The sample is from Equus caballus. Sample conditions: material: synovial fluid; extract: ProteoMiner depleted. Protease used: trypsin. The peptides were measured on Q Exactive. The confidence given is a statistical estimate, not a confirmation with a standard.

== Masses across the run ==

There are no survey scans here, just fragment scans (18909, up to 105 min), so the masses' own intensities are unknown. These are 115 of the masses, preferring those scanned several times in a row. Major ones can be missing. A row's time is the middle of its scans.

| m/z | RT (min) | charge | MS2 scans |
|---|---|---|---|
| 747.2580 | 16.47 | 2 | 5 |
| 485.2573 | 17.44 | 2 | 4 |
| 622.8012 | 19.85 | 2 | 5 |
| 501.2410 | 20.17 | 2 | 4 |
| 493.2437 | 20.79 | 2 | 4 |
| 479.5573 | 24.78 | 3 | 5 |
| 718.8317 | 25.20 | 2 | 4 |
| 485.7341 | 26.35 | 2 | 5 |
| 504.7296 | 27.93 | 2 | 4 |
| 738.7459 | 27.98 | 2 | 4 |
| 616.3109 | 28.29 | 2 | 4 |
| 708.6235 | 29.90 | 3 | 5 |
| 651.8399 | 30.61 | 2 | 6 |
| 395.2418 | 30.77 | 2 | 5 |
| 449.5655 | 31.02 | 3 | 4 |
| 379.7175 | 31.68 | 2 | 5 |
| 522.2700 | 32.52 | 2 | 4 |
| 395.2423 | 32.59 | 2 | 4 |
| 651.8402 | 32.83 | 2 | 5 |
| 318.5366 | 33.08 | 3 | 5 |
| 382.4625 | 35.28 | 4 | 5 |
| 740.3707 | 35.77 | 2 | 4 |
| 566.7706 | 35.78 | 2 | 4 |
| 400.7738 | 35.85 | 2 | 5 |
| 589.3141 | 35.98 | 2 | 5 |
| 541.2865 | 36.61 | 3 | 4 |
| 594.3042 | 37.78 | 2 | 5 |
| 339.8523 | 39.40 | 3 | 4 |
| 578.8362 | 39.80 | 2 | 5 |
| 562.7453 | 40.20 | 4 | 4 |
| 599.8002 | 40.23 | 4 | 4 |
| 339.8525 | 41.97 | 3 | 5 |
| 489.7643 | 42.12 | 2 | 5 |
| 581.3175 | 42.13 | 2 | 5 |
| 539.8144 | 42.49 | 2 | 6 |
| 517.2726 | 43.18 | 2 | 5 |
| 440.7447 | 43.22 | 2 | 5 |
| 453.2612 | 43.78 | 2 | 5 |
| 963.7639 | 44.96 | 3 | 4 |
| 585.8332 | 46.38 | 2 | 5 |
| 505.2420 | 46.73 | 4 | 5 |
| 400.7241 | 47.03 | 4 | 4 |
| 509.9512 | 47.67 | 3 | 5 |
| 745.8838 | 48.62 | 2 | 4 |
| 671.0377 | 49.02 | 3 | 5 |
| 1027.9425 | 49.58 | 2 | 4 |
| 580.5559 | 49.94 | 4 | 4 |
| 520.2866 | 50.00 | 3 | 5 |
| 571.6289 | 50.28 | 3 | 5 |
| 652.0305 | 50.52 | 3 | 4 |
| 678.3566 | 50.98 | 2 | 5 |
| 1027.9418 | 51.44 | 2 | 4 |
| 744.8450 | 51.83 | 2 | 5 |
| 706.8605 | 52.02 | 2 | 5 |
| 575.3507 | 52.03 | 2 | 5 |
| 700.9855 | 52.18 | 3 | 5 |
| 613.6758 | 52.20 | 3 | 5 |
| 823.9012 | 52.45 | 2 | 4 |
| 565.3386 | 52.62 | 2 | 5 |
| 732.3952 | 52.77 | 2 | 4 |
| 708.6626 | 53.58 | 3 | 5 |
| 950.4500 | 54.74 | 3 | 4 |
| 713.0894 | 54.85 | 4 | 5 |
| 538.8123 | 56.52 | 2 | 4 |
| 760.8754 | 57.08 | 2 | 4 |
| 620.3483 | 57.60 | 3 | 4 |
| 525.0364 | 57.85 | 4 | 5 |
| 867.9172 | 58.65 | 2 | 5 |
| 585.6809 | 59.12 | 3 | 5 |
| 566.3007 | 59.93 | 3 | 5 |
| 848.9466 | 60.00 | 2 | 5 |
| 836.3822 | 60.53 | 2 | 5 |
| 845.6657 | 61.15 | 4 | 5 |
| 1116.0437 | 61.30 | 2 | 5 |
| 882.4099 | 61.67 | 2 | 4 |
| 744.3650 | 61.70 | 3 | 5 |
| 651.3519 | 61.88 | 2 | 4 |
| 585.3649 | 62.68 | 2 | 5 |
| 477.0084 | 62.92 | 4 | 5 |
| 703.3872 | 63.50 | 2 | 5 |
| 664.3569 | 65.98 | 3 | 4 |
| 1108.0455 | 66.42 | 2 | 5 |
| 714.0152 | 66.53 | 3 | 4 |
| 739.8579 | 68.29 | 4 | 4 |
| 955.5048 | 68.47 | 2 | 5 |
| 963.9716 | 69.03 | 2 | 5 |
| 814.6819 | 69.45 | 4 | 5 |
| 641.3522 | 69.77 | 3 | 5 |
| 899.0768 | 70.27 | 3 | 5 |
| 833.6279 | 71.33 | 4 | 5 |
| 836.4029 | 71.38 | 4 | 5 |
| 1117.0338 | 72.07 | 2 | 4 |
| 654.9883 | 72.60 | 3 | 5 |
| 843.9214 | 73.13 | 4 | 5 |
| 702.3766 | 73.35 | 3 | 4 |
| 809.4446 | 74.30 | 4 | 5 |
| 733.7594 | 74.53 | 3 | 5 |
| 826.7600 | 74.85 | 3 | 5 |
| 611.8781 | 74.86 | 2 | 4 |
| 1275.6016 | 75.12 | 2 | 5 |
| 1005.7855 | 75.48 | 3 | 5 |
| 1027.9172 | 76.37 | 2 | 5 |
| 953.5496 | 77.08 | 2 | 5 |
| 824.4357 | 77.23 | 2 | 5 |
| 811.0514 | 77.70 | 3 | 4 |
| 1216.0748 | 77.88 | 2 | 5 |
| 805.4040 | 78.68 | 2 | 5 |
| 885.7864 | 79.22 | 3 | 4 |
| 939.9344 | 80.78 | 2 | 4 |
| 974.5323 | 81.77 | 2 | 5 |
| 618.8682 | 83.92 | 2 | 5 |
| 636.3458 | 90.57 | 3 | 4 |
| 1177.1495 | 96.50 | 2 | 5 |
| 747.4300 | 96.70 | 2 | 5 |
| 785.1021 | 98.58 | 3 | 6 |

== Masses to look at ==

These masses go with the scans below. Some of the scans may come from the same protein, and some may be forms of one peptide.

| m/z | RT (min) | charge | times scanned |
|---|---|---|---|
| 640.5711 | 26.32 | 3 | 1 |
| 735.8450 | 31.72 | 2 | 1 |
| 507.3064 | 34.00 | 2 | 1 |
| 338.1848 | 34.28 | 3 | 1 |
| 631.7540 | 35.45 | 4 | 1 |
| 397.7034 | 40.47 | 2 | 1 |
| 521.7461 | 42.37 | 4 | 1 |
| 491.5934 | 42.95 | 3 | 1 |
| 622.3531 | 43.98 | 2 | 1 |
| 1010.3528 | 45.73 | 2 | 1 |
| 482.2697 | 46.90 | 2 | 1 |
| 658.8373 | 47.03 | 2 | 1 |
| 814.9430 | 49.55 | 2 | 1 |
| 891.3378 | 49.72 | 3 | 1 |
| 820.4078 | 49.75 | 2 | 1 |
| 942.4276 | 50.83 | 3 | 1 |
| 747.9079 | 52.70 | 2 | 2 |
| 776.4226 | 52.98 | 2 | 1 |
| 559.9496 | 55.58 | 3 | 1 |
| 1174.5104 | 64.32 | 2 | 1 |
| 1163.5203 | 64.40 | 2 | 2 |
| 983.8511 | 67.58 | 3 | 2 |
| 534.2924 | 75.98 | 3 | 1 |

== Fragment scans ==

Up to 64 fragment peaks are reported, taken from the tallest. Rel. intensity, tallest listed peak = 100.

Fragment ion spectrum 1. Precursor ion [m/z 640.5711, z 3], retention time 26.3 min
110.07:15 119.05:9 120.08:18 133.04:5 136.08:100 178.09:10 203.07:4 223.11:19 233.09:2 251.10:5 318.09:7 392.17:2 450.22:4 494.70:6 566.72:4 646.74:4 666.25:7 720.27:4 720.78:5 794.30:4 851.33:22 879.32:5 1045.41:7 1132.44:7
Leading candidate: YSDDFC[Carbamidomethyl]SGHGQC[Carbamidomethyl]NC[Carbamidomethyl]GR
Posterior probability: 0.99
Source protein: Integrin beta-like protein 1 (ITGBL1, A0A9L0SZM1)
Fragment matches: y3 +C[Carbamidomethyl]GR 392.17, y5 +C[Carbamidomethyl]N 666.25, y6 +Q 794.30, y7 +G 851.33, y8^2+ +H 494.70, y9 +G 1045.41, y10 +S 1132.44, y10^2+ 566.72, y11^2+ +C[Carbamidomethyl] 646.74, y12^2+ +F 720.27, b2 +YS 251.10, b2-H2O 233.09, a2 223.11, internal SD 203.07, internal SDD 318.09, immonium H 110.07, immonium F 120.08, immonium C(cam) 133.04, immonium Y 136.08, y12^2+ M+1 720.78

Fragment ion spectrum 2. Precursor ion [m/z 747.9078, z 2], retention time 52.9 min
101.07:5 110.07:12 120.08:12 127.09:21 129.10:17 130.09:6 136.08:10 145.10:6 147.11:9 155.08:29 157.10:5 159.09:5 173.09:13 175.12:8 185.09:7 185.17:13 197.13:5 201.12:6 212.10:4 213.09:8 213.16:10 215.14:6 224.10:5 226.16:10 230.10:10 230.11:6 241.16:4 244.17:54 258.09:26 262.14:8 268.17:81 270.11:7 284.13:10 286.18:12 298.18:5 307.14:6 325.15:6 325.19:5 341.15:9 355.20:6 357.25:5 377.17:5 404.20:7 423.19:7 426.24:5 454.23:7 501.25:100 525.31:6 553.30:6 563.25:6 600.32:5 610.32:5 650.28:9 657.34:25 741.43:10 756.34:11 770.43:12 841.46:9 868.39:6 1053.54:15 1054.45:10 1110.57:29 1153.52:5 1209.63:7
Leading candidate: ATLVGPDALGVPC[Carbamidomethyl]PK
Posterior probability: 0.99
Source protein: Procollagen C-endopeptidase enhancer (PCOLCE, F6WZ69)
Fragment matches: y1 +K 147.11, y2 +P 244.17, y3 +C[Carbamidomethyl] 404.20, y4 +P 501.25, y5 +V 600.32, y6 +G 657.34, y7 +L 770.43, y8 +A 841.46, y10 +PD 1053.54, y11 +G 1110.57, y12 +V 1209.63, b2 +AT 173.09, b3 +L 286.18, y1-H2O 129.10, y1-NH3 130.09, y2-H2O 226.16, b2-H2O 155.08, b3-H2O 268.17, a2 145.10, internal VG 157.10, internal PD-CO 185.09, internal LV-CO 185.17, internal VP 197.13, internal PD 213.09, internal LV 213.16, internal TL 215.14, internal PC[Carbamidomethyl]-CO 230.10, internal PC[Carbamidomethyl] 258.09, internal GPD 270.11, internal PDA 284.13, internal GPDA 341.15, internal PDALG 454.23, internal PDALGV 553.30

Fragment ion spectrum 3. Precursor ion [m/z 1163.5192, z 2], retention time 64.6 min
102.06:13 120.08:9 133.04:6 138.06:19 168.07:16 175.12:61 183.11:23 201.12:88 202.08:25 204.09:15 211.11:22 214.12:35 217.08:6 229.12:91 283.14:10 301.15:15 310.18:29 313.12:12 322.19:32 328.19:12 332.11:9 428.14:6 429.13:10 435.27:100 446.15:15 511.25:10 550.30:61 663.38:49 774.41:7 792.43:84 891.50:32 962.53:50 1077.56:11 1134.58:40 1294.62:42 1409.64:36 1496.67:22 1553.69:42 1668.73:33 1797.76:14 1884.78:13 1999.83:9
Leading candidate: EVVNSEDGSDC[Carbamidomethyl]GDAVELDLFR
Posterior probability: 0.99
Source protein: Fibrinogen alpha chain (FGA, A0A3Q2HTG2)
Fragment matches: y1 +R 175.12, y2 +F 322.19, y3 +L 435.27, y4 +D 550.30, y5 +L 663.38, y6 +E 792.43, y7 +V 891.50, y8 +A 962.53, y9 +D 1077.56, y10 +G 1134.58, y11 +C[Carbamidomethyl] 1294.62, y12 +D 1409.64, y13 +S 1496.67, y14 +G 1553.69, y15 +D 1668.73, y16 +E 1797.76, b2 +EV 229.12, b3 +V 328.19, y6-H2O 774.41, b2-H2O 211.11, b3-H2O 310.18, b5-H2O 511.25, a1 102.06, a2 201.12, internal NS 202.08, internal VN 214.12, internal SE 217.08, internal VNS-H2O 283.14, internal VNS 301.15, internal SED 332.11, internal NSED 446.15, immonium F 120.08, immonium C(cam) 133.04

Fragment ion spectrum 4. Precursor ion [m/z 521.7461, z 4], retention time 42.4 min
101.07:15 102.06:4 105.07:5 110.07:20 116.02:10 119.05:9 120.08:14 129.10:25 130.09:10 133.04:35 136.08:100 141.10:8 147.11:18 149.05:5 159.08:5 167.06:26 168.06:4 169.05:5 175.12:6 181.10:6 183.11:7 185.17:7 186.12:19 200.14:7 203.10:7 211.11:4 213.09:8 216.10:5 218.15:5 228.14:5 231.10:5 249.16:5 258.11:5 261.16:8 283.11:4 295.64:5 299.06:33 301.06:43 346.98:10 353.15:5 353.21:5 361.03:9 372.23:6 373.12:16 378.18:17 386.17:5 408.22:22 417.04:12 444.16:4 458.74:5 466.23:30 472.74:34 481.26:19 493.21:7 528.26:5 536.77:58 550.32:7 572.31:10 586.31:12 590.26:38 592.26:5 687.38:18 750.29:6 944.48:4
Leading candidate: RFVFHQEQVYC[Carbamidomethyl]PDC[Carbamidomethyl]AK
Posterior probability: 0.99
Source protein: Four and a half LIM domains protein 1 (FHL1, A0A9L0R1E1)
Fragment matches: y1 +K 147.11, y2 +A 218.15, y3 +C[Carbamidomethyl] 378.18, y4 +D 493.21, y5 +P 590.26, y5^2+ 295.64, y6 +C[Carbamidomethyl] 750.29, b4 550.32, b5 +H 687.38, b6^2+ +Q 408.22, b7 +E 944.48, b7^2+ 472.74, b8^2+ +Q 536.77, b9^2+ +V 586.31, y1-H2O 129.10, y1-NH3 130.09, y2-H2O 200.14, b8-NH3^2+ 528.26, internal PD 213.09, internal QV 228.14, internal QE 258.11, internal C[Carbamidomethyl]PD 373.12, internal QEQ 386.17, internal PDC[Carbamidomethyl]A 444.16, immonium Q 101.07, immonium E 102.06, immonium H 110.07, immonium F 120.08, immonium C(cam) 133.04, immonium Y 136.08

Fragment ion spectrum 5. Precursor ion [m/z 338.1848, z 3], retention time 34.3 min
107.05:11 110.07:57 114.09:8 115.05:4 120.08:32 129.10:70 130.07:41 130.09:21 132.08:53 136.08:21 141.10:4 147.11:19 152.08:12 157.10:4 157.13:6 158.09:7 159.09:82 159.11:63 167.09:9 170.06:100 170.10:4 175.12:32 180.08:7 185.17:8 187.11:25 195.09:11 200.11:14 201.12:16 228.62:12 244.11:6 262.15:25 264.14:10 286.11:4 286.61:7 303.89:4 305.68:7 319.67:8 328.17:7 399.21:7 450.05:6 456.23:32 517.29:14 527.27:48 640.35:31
Leading candidate: WSVLAGHSR
Posterior probability: 0.99
Source protein: Talin 1 (TLN1, A0A9L0T6A2)
Fragment matches: y1 +R 175.12, y2 +S 262.15, y3 +H 399.21, y3^2+ 200.11, y4 +G 456.23, y4^2+ 228.62, y5 +A 527.27, y5^2+ 264.14, y6 +L 640.35, y1-NH3 158.09, immonium H 110.07, immonium W 159.09

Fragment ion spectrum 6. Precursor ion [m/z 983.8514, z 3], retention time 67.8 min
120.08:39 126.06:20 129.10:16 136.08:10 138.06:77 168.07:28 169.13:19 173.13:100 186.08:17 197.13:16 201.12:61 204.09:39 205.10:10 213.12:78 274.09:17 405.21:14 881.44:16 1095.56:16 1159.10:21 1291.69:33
Leading candidate: TVFGVEPDLTREGGSIPVTLTFQEATGK
Posterior probability: 0.60
Runners-up: something unlisted (confidence 0.40)
Source protein: Cytosolic non-specific dipeptidase (CNDP2, F7B5P1), if the peptide is right
Fragment matches: y8 881.44, y10 +TL 1095.56, y12 +PV 1291.69, b2 +TV 201.12, b4 +FG 405.21, b22^2+ 1159.10, y1-H2O 129.10, a2 173.13, internal PV-CO 169.13, internal PV 197.13, internal FG 205.10, immonium F 120.08

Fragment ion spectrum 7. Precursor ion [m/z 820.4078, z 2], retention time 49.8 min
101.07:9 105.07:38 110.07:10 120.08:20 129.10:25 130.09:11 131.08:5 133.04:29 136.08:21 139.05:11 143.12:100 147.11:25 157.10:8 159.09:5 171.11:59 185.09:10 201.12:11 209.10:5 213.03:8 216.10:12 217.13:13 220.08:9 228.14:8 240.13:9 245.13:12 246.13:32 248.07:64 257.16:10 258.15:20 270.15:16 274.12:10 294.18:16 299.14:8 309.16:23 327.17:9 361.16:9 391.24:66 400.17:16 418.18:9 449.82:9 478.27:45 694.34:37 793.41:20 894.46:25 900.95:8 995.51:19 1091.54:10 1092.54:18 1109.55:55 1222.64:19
Leading candidate: GISC[Carbamidomethyl]INTTVSESPFK
Posterior probability: 0.99
Source protein: inorganic diphosphatase (PPA1, L7MRR5)
Fragment matches: y1 +K 147.11, y2 +F 294.18, y3 +P 391.24, y4 +S 478.27, y6 +SE 694.34, y7 +V 793.41, y8 +T 894.46, y9 +T 995.51, y10 +N 1109.55, y11 +I 1222.64, b2 +GI 171.11, b3 +S 258.15, b4 +C[Carbamidomethyl] 418.18, y1-H2O 129.10, y1-NH3 130.09, y10-H2O 1091.54, b3-H2O 240.13, b4-H2O 400.17, a2 143.12, internal SP-CO 157.10, internal SP 185.09, internal IS 201.12, internal NT 216.10, internal PF-CO 217.13, internal SC[Carbamidomethyl]-CO 220.08, internal IN 228.14, internal PF 245.13, internal C[Carbamidomethyl]I-CO 246.13, internal SC[Carbamidomethyl] 248.07, internal C[Carbamidomethyl]I 274.12, internal ISC[Carbamidomethyl] 361.16, immonium F 120.08, immonium C(cam) 133.04

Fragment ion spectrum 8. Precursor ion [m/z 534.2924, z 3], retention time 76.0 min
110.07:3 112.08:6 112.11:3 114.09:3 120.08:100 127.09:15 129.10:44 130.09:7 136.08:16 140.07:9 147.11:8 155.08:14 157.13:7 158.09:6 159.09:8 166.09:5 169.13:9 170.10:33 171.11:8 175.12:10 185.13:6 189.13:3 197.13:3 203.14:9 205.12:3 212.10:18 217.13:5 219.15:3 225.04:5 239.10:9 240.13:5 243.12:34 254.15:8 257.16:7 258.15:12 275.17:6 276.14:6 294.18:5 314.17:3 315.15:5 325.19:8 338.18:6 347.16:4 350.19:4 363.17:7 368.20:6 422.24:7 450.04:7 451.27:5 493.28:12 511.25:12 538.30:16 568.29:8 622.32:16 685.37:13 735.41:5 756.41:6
Leading candidate: GPVAGWINALEAFQK
Posterior probability: 0.99
Source protein: Cytosolic non-specific dipeptidase (CNDP2, F7B5P1)
Fragment matches: y1 +K 147.11, y2 +Q 275.17, y3 +F 422.24, y4 +A 493.28, y5 +E 622.32, y6 +L 735.41, b2 +GP 155.08, b3 +V 254.15, b4 +A 325.19, b6 +GW 568.29, y1-H2O 129.10, y1-NH3 130.09, y2-H2O 257.16, y2-NH3 258.15, a2 127.09, internal ALE 314.17, internal AGW 315.15, immonium F 120.08, immonium W 159.09

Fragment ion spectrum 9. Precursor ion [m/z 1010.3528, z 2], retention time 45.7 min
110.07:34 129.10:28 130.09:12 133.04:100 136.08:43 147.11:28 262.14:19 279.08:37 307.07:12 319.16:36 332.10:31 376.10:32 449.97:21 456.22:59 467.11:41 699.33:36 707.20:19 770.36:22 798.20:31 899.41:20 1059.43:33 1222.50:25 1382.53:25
Leading candidate: C[Pyro-carbamidomethyl]YC[Carbamidomethyl]GNC[Carbamidomethyl]YC[Carbamidomethyl]EAGWHGDK
Posterior probability: 0.75
Runners-up: something unlisted (confidence 0.25)
Source protein: Integrin beta-like protein 1 (ITGBL1, A0A9L0SZM1), if the peptide is right
Fragment matches: y1 +K 147.11, y2 +D 262.14, y3 +G 319.16, y4 +H 456.22, y6 +GW 699.33, y7 +A 770.36, y8 +E 899.41, y9 +C[Carbamidomethyl] 1059.43, y10 +Y 1222.50, y11 +C[Carbamidomethyl] 1382.53, b2 +C[Pyro-carbamidomethyl]Y 307.07, b3 +C[Carbamidomethyl] 467.11, b6 +GNC[Carbamidomethyl] 798.20, y1-H2O 129.10, y1-NH3 130.09, a2 279.08, internal C[Carbamidomethyl]GN 332.10, immonium H 110.07, immonium C(cam) 133.04, immonium Y 136.08

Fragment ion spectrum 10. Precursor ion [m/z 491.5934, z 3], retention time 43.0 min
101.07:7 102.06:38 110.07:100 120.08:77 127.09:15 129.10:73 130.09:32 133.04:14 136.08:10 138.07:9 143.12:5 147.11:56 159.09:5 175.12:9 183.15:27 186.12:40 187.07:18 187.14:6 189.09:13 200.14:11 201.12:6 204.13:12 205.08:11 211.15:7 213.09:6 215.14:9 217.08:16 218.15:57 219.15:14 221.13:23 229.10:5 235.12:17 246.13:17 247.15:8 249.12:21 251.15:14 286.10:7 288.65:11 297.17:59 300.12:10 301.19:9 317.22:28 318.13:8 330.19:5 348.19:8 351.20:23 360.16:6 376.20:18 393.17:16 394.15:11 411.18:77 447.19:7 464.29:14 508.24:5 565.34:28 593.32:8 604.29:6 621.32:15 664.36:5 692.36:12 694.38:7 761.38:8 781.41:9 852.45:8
Leading candidate: C[Carbamidomethyl]LHPLASETFVAK
Posterior probability: 0.99
Source protein: Four and a half LIM domains protein 1 (FHL1, A0A9L0R1E1)
Fragment matches: y1 +K 147.11, y2 +A 218.15, y3 +V 317.22, y4 +F 464.29, y5 +T 565.34, y6 +E 694.38, y7 +S 781.41, y8 +A 852.45, b3 +C[Carbamidomethyl]LH 411.18, b4 +P 508.24, b5 +L 621.32, b6 +A 692.36, y1-H2O 129.10, y1-NH3 130.09, y2-H2O 200.14, y2-NH3 201.12, b3-H2O 393.17, b7-H2O 761.38, a1 133.04, a2 246.13, a5 593.32, a6 664.36, internal PL-CO 183.15, internal SE-CO 189.09, internal PL 211.15, internal SE 217.08, internal FV-CO 219.15, internal TF-CO 221.13, internal HP 235.12, internal FV 247.15, internal TF 249.12, internal LH 251.15, internal SET-H2O 300.12, internal SET 318.13, internal TFV 348.19, immonium E 102.06, immonium H 110.07, immonium F 120.08

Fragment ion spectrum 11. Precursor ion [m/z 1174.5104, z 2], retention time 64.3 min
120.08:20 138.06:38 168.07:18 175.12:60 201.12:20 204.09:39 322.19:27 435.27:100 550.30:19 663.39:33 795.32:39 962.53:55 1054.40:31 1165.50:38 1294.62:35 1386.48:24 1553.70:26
Leading candidate: EVVNSEDGSDC[Carbamidomethyl]GDAVELDLFR and a sodium ion in place of a proton (+21.982 Da), position not fixed by the fragments
Posterior probability: 0.40
Runners-up: something unlisted (confidence 0.60)
Source protein: Fibrinogen alpha chain (FGA, A0A3Q2HTG2), if the peptide is right
Fragment matches: y1 +R 175.12, y2 +F 322.19, y3 +L 435.27, y4 +D 550.30, y5 +L 663.39, y8 +AVE 962.53, y11 +C[Carbamidomethyl]GD 1294.62, y14 +GSD 1553.70, b7 795.32, b10 +GSD 1054.40, b13 +C[Carbamidomethyl]GD 1386.48, precursor-H2O^2+ 1165.50, immonium F 120.08

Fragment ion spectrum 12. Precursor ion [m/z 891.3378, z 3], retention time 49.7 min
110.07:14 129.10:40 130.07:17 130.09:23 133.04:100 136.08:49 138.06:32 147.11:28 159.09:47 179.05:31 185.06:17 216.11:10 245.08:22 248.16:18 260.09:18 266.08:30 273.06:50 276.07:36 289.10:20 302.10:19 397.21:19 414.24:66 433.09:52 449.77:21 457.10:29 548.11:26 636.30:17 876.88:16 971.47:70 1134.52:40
Leading candidate: C[Pyro-carbamidomethyl]EC[Carbamidomethyl]DEGWSGDAC[Carbamidomethyl]QYPTHC[Carbamidomethyl]DLTK
Posterior probability: 0.40
Runners-up: something unlisted (confidence 0.60)
Source protein: Integrin beta-like protein 1 (ITGBL1, A0A9L0SZM1), if the peptide is right
Fragment matches: y1 +K 147.11, y2 +T 248.16, y5 +C[Carbamidomethyl]DL 636.30, y8 +PTH 971.47, y9 +Y 1134.52, y15^2+ 876.88, b2 +C[Pyro-carbamidomethyl]E 273.06, b3 +C[Carbamidomethyl] 433.09, b4 +D 548.11, y1-H2O 129.10, y1-NH3 130.09, internal DE 245.08, internal SGD 260.09, internal C[Carbamidomethyl]D 276.07, internal C[Carbamidomethyl]Q 289.10, internal DEG 302.10, immonium H 110.07, immonium C(cam) 133.04, immonium Y 136.08, immonium W 159.09

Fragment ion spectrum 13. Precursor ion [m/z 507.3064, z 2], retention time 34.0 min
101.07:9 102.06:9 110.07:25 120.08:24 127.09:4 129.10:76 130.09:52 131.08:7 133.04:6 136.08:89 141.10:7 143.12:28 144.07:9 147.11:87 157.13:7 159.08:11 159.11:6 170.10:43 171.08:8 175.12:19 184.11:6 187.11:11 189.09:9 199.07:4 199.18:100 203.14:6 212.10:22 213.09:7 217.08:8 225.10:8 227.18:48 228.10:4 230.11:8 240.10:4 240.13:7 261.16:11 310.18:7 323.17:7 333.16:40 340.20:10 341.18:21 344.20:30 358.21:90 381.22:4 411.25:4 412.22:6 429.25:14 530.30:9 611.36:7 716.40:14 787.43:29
Leading candidate: LLASVTAPNK
Posterior probability: 0.99
Source protein: Serpin family F member 1 (SERPINF1, A0A9L0TIY3)
Fragment matches: y1 +K 147.11, y2 +N 261.16, y3 +P 358.21, y4 +A 429.25, y5 +T 530.30, y7 +SV 716.40, y8 +A 787.43, b2 +LL 227.18, y1-H2O 129.10, y1-NH3 130.09, y3-H2O 340.20, y3-NH3 341.18, y4-NH3 412.22, a2 199.18, internal AS-CO 131.08, internal AS 159.08, internal SV-CO 159.11, internal PN-CO 184.11, internal SV 187.11, internal PN 212.10

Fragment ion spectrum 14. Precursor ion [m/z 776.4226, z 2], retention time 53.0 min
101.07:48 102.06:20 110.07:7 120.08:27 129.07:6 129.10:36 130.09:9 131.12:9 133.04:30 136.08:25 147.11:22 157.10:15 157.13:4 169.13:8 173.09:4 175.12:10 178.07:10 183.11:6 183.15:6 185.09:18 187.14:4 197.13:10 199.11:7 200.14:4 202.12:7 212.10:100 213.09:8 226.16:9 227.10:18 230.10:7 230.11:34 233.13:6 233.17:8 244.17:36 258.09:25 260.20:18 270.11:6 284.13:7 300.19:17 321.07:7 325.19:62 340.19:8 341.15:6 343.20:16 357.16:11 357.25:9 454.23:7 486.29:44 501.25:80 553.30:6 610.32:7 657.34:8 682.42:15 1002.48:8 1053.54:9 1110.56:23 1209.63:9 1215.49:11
Compared with scan 2, this peptide measures about 57.03 Da heavier. Recurring here: scan 2's y1, y2, y4, y6, y10, y11 and y12. Moved by the same mass: that scan's b3 to 343.20.
Leading candidate: [Carbamidomethyl]-ATLVGPDALGVPC[Carbamidomethyl]PK
Posterior probability: 0.85
Runners-up: something unlisted (confidence 0.15)
Source protein: Procollagen C-endopeptidase enhancer (PCOLCE, F6WZ69)
Fragment matches: y1 +K 147.11, y2 +P 244.17, y4 +PC[Carbamidomethyl] 501.25, y6 +GV 657.34, y10 1053.54, y11 +G 1110.56, y12 +V 1209.63, b1 +[Carbamidomethyl]-A 129.07, b2 +T 230.11, b3 +L 343.20, y1-H2O 129.10, y1-NH3 130.09, y2-H2O 226.16, b2-H2O 212.10, b3-H2O 325.19, a1 101.07, a2 202.12, internal VG 157.10, internal VP-CO 169.13, internal PD-CO 185.09, internal VP 197.13, internal PD 213.09, internal PC[Carbamidomethyl]-CO 230.10, internal PC[Carbamidomethyl] 258.09, internal GPD 270.11, internal PDA 284.13, internal GPDA 341.15, internal VPC[Carbamidomethyl] 357.16, internal PDALG 454.23, internal PDALGV 553.30, immonium C(cam) 133.04

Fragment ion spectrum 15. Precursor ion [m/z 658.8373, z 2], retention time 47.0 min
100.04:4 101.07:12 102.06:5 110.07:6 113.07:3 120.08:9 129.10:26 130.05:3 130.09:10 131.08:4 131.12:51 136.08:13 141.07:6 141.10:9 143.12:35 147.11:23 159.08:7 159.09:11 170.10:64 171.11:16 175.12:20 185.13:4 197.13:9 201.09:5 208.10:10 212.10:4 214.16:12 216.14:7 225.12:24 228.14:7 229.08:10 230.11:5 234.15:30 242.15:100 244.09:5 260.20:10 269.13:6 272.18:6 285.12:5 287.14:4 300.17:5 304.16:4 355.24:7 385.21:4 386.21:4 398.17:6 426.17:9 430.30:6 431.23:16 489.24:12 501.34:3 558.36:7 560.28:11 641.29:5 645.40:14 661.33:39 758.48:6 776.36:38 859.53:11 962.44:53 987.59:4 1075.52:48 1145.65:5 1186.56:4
Leading candidate: LQIWDTAGQER
Posterior probability: 0.85
Runners-up: LQLWDTAGQER (confidence 0.10)
Mass alone cannot separate the I and L versions.
Source protein: small monomeric GTPase (RAB1B, A0A9L0SHZ8)
Fragment matches under the best match: y1 +R 175.12, y2 +E 304.16, y4 +GQ 489.24, y5 +A 560.28, y6 +T 661.33, y7 +D 776.36, y8 +W 962.44, y9 +I 1075.52, b2 +LQ 242.15, b3 +I 355.24, y2-NH3 287.14, y10-NH3 1186.56, b2-NH3 225.12, a2 214.16, internal TAG-H2O 212.10, internal TAG 230.11, internal IW-CO 272.18, internal IW 300.17, immonium Q 101.07, immonium E 102.06, immonium W 159.09

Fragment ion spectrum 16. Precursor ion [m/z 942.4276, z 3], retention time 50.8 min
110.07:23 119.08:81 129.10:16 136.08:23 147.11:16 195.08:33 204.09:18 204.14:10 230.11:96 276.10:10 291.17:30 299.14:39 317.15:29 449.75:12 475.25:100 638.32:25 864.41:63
Leading candidate: TQSMGLGSDGFTDSHHFGVPEYPSSGK
Posterior probability: 0.90
Source protein: Fibrinogen alpha chain (FGA, A0A3Q2HTG2)
Fragment matches: y1 +K 147.11, y2 +G 204.14, y3 +S 291.17, y5 +PS 475.25, y6 +Y 638.32, y8 +PE 864.41, b2 +TQ 230.11, b3 +S 317.15, y1-H2O 129.10, b3-H2O 299.14, internal SMG 276.10, immonium H 110.07, immonium Y 136.08

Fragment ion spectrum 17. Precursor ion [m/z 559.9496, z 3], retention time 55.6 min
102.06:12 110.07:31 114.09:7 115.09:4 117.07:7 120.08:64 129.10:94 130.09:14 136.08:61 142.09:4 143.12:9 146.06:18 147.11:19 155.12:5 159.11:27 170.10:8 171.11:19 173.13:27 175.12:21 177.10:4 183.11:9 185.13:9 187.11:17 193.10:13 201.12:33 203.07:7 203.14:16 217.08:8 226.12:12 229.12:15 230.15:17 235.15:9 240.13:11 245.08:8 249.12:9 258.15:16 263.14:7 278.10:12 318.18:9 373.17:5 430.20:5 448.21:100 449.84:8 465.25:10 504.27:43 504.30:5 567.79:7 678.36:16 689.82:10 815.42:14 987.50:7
Leading candidate: LSVEDFTAHGGVFGNK
Posterior probability: 0.99
Source protein: ATPase H+ transporting accessory protein 1 (ATP6AP1, F7DG10)
Fragment matches: y1 +K 147.11, y3 +GN 318.18, y4 +F 465.25, y7 +GGV 678.36, y8 +H 815.42, y10 +TA 987.50, y11^2+ +F 567.79, y13^2+ +ED 689.82, b2 +LS 201.12, y1-H2O 129.10, y1-NH3 130.09, b2-H2O 183.11, a2 173.13, immonium E 102.06, immonium H 110.07, immonium F 120.08

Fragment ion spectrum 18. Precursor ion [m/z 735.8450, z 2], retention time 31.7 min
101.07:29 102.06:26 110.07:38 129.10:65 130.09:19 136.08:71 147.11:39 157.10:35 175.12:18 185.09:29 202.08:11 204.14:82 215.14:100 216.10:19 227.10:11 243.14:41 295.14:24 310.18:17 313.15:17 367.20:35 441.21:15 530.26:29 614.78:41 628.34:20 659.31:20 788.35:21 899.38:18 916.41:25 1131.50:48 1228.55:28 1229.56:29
Leading candidate: LEPSQQEEYYGK
Posterior probability: 0.99
Source protein: Phosphatidylcholine-sterol acyltransferase (LCAT, F6ZJP9)
Fragment matches: y1 +K 147.11, y2 +G 204.14, y3 +Y 367.20, y4 +Y 530.26, y5 +E 659.31, y6 +E 788.35, y7 +Q 916.41, y9 +SQ 1131.50, y10 +P 1228.55, y10^2+ 614.78, b2 +LE 243.14, y1-H2O 129.10, y1-NH3 130.09, y7-NH3 899.38, a2 215.14, internal PS-CO 157.10, internal PS 185.09, internal SQ 216.10, internal EP 227.10, internal PSQ-H2O 295.14, internal PSQ 313.15, internal PSQQ 441.21, immonium Q 101.07, immonium E 102.06, immonium Y 136.08, y10 M+1 1229.56

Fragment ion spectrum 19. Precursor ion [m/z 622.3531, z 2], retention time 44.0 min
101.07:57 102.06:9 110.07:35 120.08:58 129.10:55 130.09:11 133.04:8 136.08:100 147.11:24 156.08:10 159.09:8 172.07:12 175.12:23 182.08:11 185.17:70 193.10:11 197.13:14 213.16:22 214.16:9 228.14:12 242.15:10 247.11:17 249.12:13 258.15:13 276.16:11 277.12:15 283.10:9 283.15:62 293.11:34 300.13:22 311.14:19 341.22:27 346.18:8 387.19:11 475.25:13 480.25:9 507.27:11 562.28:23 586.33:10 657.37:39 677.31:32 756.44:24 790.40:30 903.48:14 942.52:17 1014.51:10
Leading candidate: LVQLLDSAQEK
Posterior probability: 0.99
Source protein: Periplakin (PPL, F7DK11)
Fragment matches: y1 +K 147.11, y2 +E 276.16, y4 +AQ 475.25, y5 +S 562.28, y6 +D 677.31, y7 +L 790.40, y8 +L 903.48, b2 +LV 213.16, b3 +Q 341.22, y1-H2O 129.10, y1-NH3 130.09, y2-H2O 258.15, y3-NH3 387.19, y9-NH3 1014.51, y9-H2O^2+ 507.27, a2 185.17, immonium Q 101.07, immonium E 102.06
Probably mixed in: NGQWVALNPSR [z=2] - b2 172.07, y1 175.12, b3 300.13, y5 586.33, y6 657.37, y7 756.44, y8 942.52

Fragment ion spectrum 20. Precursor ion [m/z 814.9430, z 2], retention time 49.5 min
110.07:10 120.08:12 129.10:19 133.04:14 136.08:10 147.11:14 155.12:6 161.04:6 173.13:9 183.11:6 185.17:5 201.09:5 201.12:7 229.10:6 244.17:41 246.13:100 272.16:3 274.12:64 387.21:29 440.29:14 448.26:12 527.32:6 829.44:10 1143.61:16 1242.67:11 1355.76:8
Leading candidate: C[Carbamidomethyl]ILVSNLSNTSPVPK
Posterior probability: 0.99
Source protein: Fatty acid synthase (FASN, F7DDN1)
Fragment matches: y1 +K 147.11, y2 +P 244.17, y4 +PV 440.29, y5 +S 527.32, y8 +SNT 829.44, y11 +SNL 1143.61, y12 +V 1242.67, y13 +L 1355.76, b2 +C[Carbamidomethyl]I 274.12, b3 +L 387.21, y1-H2O 129.10, a1 133.04, a2 246.13, internal LS-CO 173.13, internal LS-H2O 183.11, internal LS 201.12

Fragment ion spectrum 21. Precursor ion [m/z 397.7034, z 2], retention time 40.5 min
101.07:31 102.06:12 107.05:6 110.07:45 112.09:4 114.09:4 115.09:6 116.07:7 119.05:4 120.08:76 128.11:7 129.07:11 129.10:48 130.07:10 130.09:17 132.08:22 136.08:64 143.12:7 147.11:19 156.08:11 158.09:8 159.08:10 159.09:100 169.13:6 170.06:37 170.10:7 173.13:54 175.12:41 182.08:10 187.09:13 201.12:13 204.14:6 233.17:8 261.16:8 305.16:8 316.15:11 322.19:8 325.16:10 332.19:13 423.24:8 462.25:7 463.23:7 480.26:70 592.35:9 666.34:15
Leading candidate: GAWGTFR
Posterior probability: 0.99
Source protein: Fatty acid synthase (FASN, F7DDN1)
Fragment matches: y1 +R 175.12, y2 +F 322.19, y3 +T 423.24, y4 +G 480.26, y5 +W 666.34, b2 +GA 129.07, y1-NH3 158.09, y2-NH3 305.16, y4-H2O 462.25, y4-NH3 463.23, y5-NH3^2+ 325.16, a2 101.07, internal GT 159.08, immonium R-NH3 112.09, immonium F 120.08, immonium W 159.09

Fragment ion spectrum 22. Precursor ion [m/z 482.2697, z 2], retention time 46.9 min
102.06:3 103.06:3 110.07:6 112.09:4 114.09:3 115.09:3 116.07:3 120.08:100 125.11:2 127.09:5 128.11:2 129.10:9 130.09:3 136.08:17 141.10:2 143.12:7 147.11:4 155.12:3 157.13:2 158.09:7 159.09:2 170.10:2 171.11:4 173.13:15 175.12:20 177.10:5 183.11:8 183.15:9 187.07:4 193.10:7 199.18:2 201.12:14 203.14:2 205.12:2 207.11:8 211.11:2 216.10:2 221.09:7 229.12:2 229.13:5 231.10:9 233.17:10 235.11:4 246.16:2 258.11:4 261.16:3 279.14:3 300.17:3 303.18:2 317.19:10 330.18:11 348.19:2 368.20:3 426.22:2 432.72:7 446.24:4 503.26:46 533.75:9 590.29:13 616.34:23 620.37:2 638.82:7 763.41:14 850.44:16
Leading candidate: SLFLEQAR
Posterior probability: 0.95
Source protein: Methylcytosine dioxygenase TET (TET3, F7AKG6)
Fragment matches: y1 +R 175.12, y2 +A 246.16, y4 +EQ 503.26, y5 +L 616.34, y6 +F 763.41, b2 +SL 201.12, b3 +F 348.19, y1-NH3 158.09, y2-NH3 229.13, b2-H2O 183.11, b3-H2O 330.18, a2 173.13, internal LF-CO 233.17, internal EQ 258.11, internal LF 261.16, immonium E 102.06, immonium R-NH3 112.09, immonium F 120.08

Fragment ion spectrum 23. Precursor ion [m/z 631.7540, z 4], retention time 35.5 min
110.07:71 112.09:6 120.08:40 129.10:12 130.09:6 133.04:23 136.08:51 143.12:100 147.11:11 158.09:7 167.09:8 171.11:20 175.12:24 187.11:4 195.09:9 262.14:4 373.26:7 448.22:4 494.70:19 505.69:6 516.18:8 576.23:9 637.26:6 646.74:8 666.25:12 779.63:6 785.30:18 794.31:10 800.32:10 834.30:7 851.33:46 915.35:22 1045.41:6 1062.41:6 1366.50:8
Compared with scan 1, the neutral mass is about 604.30 Da heavier. Shared peaks include scan 1's y5, y6, y7, y8^2+, y9 and y11^2+.
Leading candidate: AVYDRYSDDFC[Carbamidomethyl]SGHGQC[Carbamidomethyl]NC[Carbamidomethyl]GR
Posterior probability: 0.90
Source protein: Integrin beta-like protein 1 (ITGBL1, A0A9L0SZM1)
Fragment matches: y1 +R 175.12, y5 666.25, y6 +Q 794.31, y7 +G 851.33, y8^2+ +H 494.70, y9 +G 1045.41, y11^2+ +C[Carbamidomethyl]S 646.74, y19^3+ 785.30, b2 +AV 171.11, y1-NH3 158.09, y7-NH3 834.30, a2 143.12, internal GH-CO 167.09, internal GH 195.09, immonium H 110.07, immonium R-NH3 112.09, immonium F 120.08, immonium C(cam) 133.04, immonium Y 136.08

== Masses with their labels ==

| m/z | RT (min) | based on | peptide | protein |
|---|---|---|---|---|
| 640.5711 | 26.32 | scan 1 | YSDDFC[Carbamidomethyl]SGHGQC[Carbamidomethyl]NC[Carbamidomethyl]GR | ITGBL1 |
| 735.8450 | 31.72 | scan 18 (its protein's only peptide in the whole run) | LEPSQQEEYYGK | LCAT (rests on one peptide) |
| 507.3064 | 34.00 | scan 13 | LLASVTAPNK | SERPINF1 |
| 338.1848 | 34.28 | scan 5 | WSVLAGHSR | TLN1 |
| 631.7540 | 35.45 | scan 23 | AVYDRYSDDFC[Carbamidomethyl]SGHGQC[Carbamidomethyl]NC[Carbamidomethyl]GR | ITGBL1 |
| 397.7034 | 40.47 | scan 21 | GAWGTFR | FASN |
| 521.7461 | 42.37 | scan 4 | RFVFHQEQVYC[Carbamidomethyl]PDC[Carbamidomethyl]AK | FHL1 |
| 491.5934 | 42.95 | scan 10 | C[Carbamidomethyl]LHPLASETFVAK | FHL1 |
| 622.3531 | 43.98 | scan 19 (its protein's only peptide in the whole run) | LVQLLDSAQEK | PPL (rests on one peptide) |
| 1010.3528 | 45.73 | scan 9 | C[Pyro-carbamidomethyl]YC[Carbamidomethyl]GNC[Carbamidomethyl]YC[Carbamidomethyl]EAGWHGDK (uncertain) | ITGBL1, if the peptide is right |
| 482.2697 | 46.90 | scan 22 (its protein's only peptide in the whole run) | SLFLEQAR | TET3 (rests on one peptide) |
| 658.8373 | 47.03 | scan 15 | LQIWDTAGQER | RAB1B |
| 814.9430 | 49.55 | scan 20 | C[Carbamidomethyl]ILVSNLSNTSPVPK | FASN |
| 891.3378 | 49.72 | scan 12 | C[Pyro-carbamidomethyl]EC[Carbamidomethyl]DEGWSGDAC[Carbamidomethyl]QYPTHC[Carbamidomethyl]DLTK (only a guess) | ITGBL1, if the peptide is right |
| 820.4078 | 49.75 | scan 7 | GISC[Carbamidomethyl]INTTVSESPFK | PPA1 |
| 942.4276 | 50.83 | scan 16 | TQSMGLGSDGFTDSHHFGVPEYPSSGK | FGA |
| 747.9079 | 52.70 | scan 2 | ATLVGPDALGVPC[Carbamidomethyl]PK | PCOLCE |
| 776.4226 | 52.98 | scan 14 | [Carbamidomethyl]-ATLVGPDALGVPC[Carbamidomethyl]PK | PCOLCE |
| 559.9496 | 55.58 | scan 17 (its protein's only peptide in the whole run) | LSVEDFTAHGGVFGNK | ATP6AP1 (rests on one peptide) |
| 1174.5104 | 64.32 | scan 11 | EVVNSEDGSDC[Carbamidomethyl]GDAVELDLFR plus a sodium ion in place of a proton (+21.982 Da), site not determined (only a guess) | FGA, if the peptide is right |
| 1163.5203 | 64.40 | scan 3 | EVVNSEDGSDC[Carbamidomethyl]GDAVELDLFR | FGA |
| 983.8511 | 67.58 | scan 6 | TVFGVEPDLTREGGSIPVTLTFQEATGK (uncertain) | CNDP2, if the peptide is right |
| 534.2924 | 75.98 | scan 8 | GPVAGWINALEAFQK | CNDP2 |

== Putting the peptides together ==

- Scans 1 and 23: 2 peptides of Integrin beta-like protein 1 (ITGBL1, A0A9L0SZM1). These scans cover residues 278-298 of its 494 residues. Scans 9 and 12 may belong here too.
- Scans 3 and 16: 2 peptides of Fibrinogen alpha chain (FGA, A0A3Q2HTG2). These scans cover residues 587-607 and 636-662 of its 733 residues. Scan 11 may belong here too.
- Scans 4 and 10: 2 peptides of Four and a half LIM domains protein 1 (FHL1, A0A9L0R1E1). These scans cover residues 170-182 and 362-377 of its 379 residues.
- Scans 20 and 21: 2 peptides of Fatty acid synthase (FASN, F7DDN1). These scans cover residues 1553-1567 and 1591-1597 of its 2594 residues.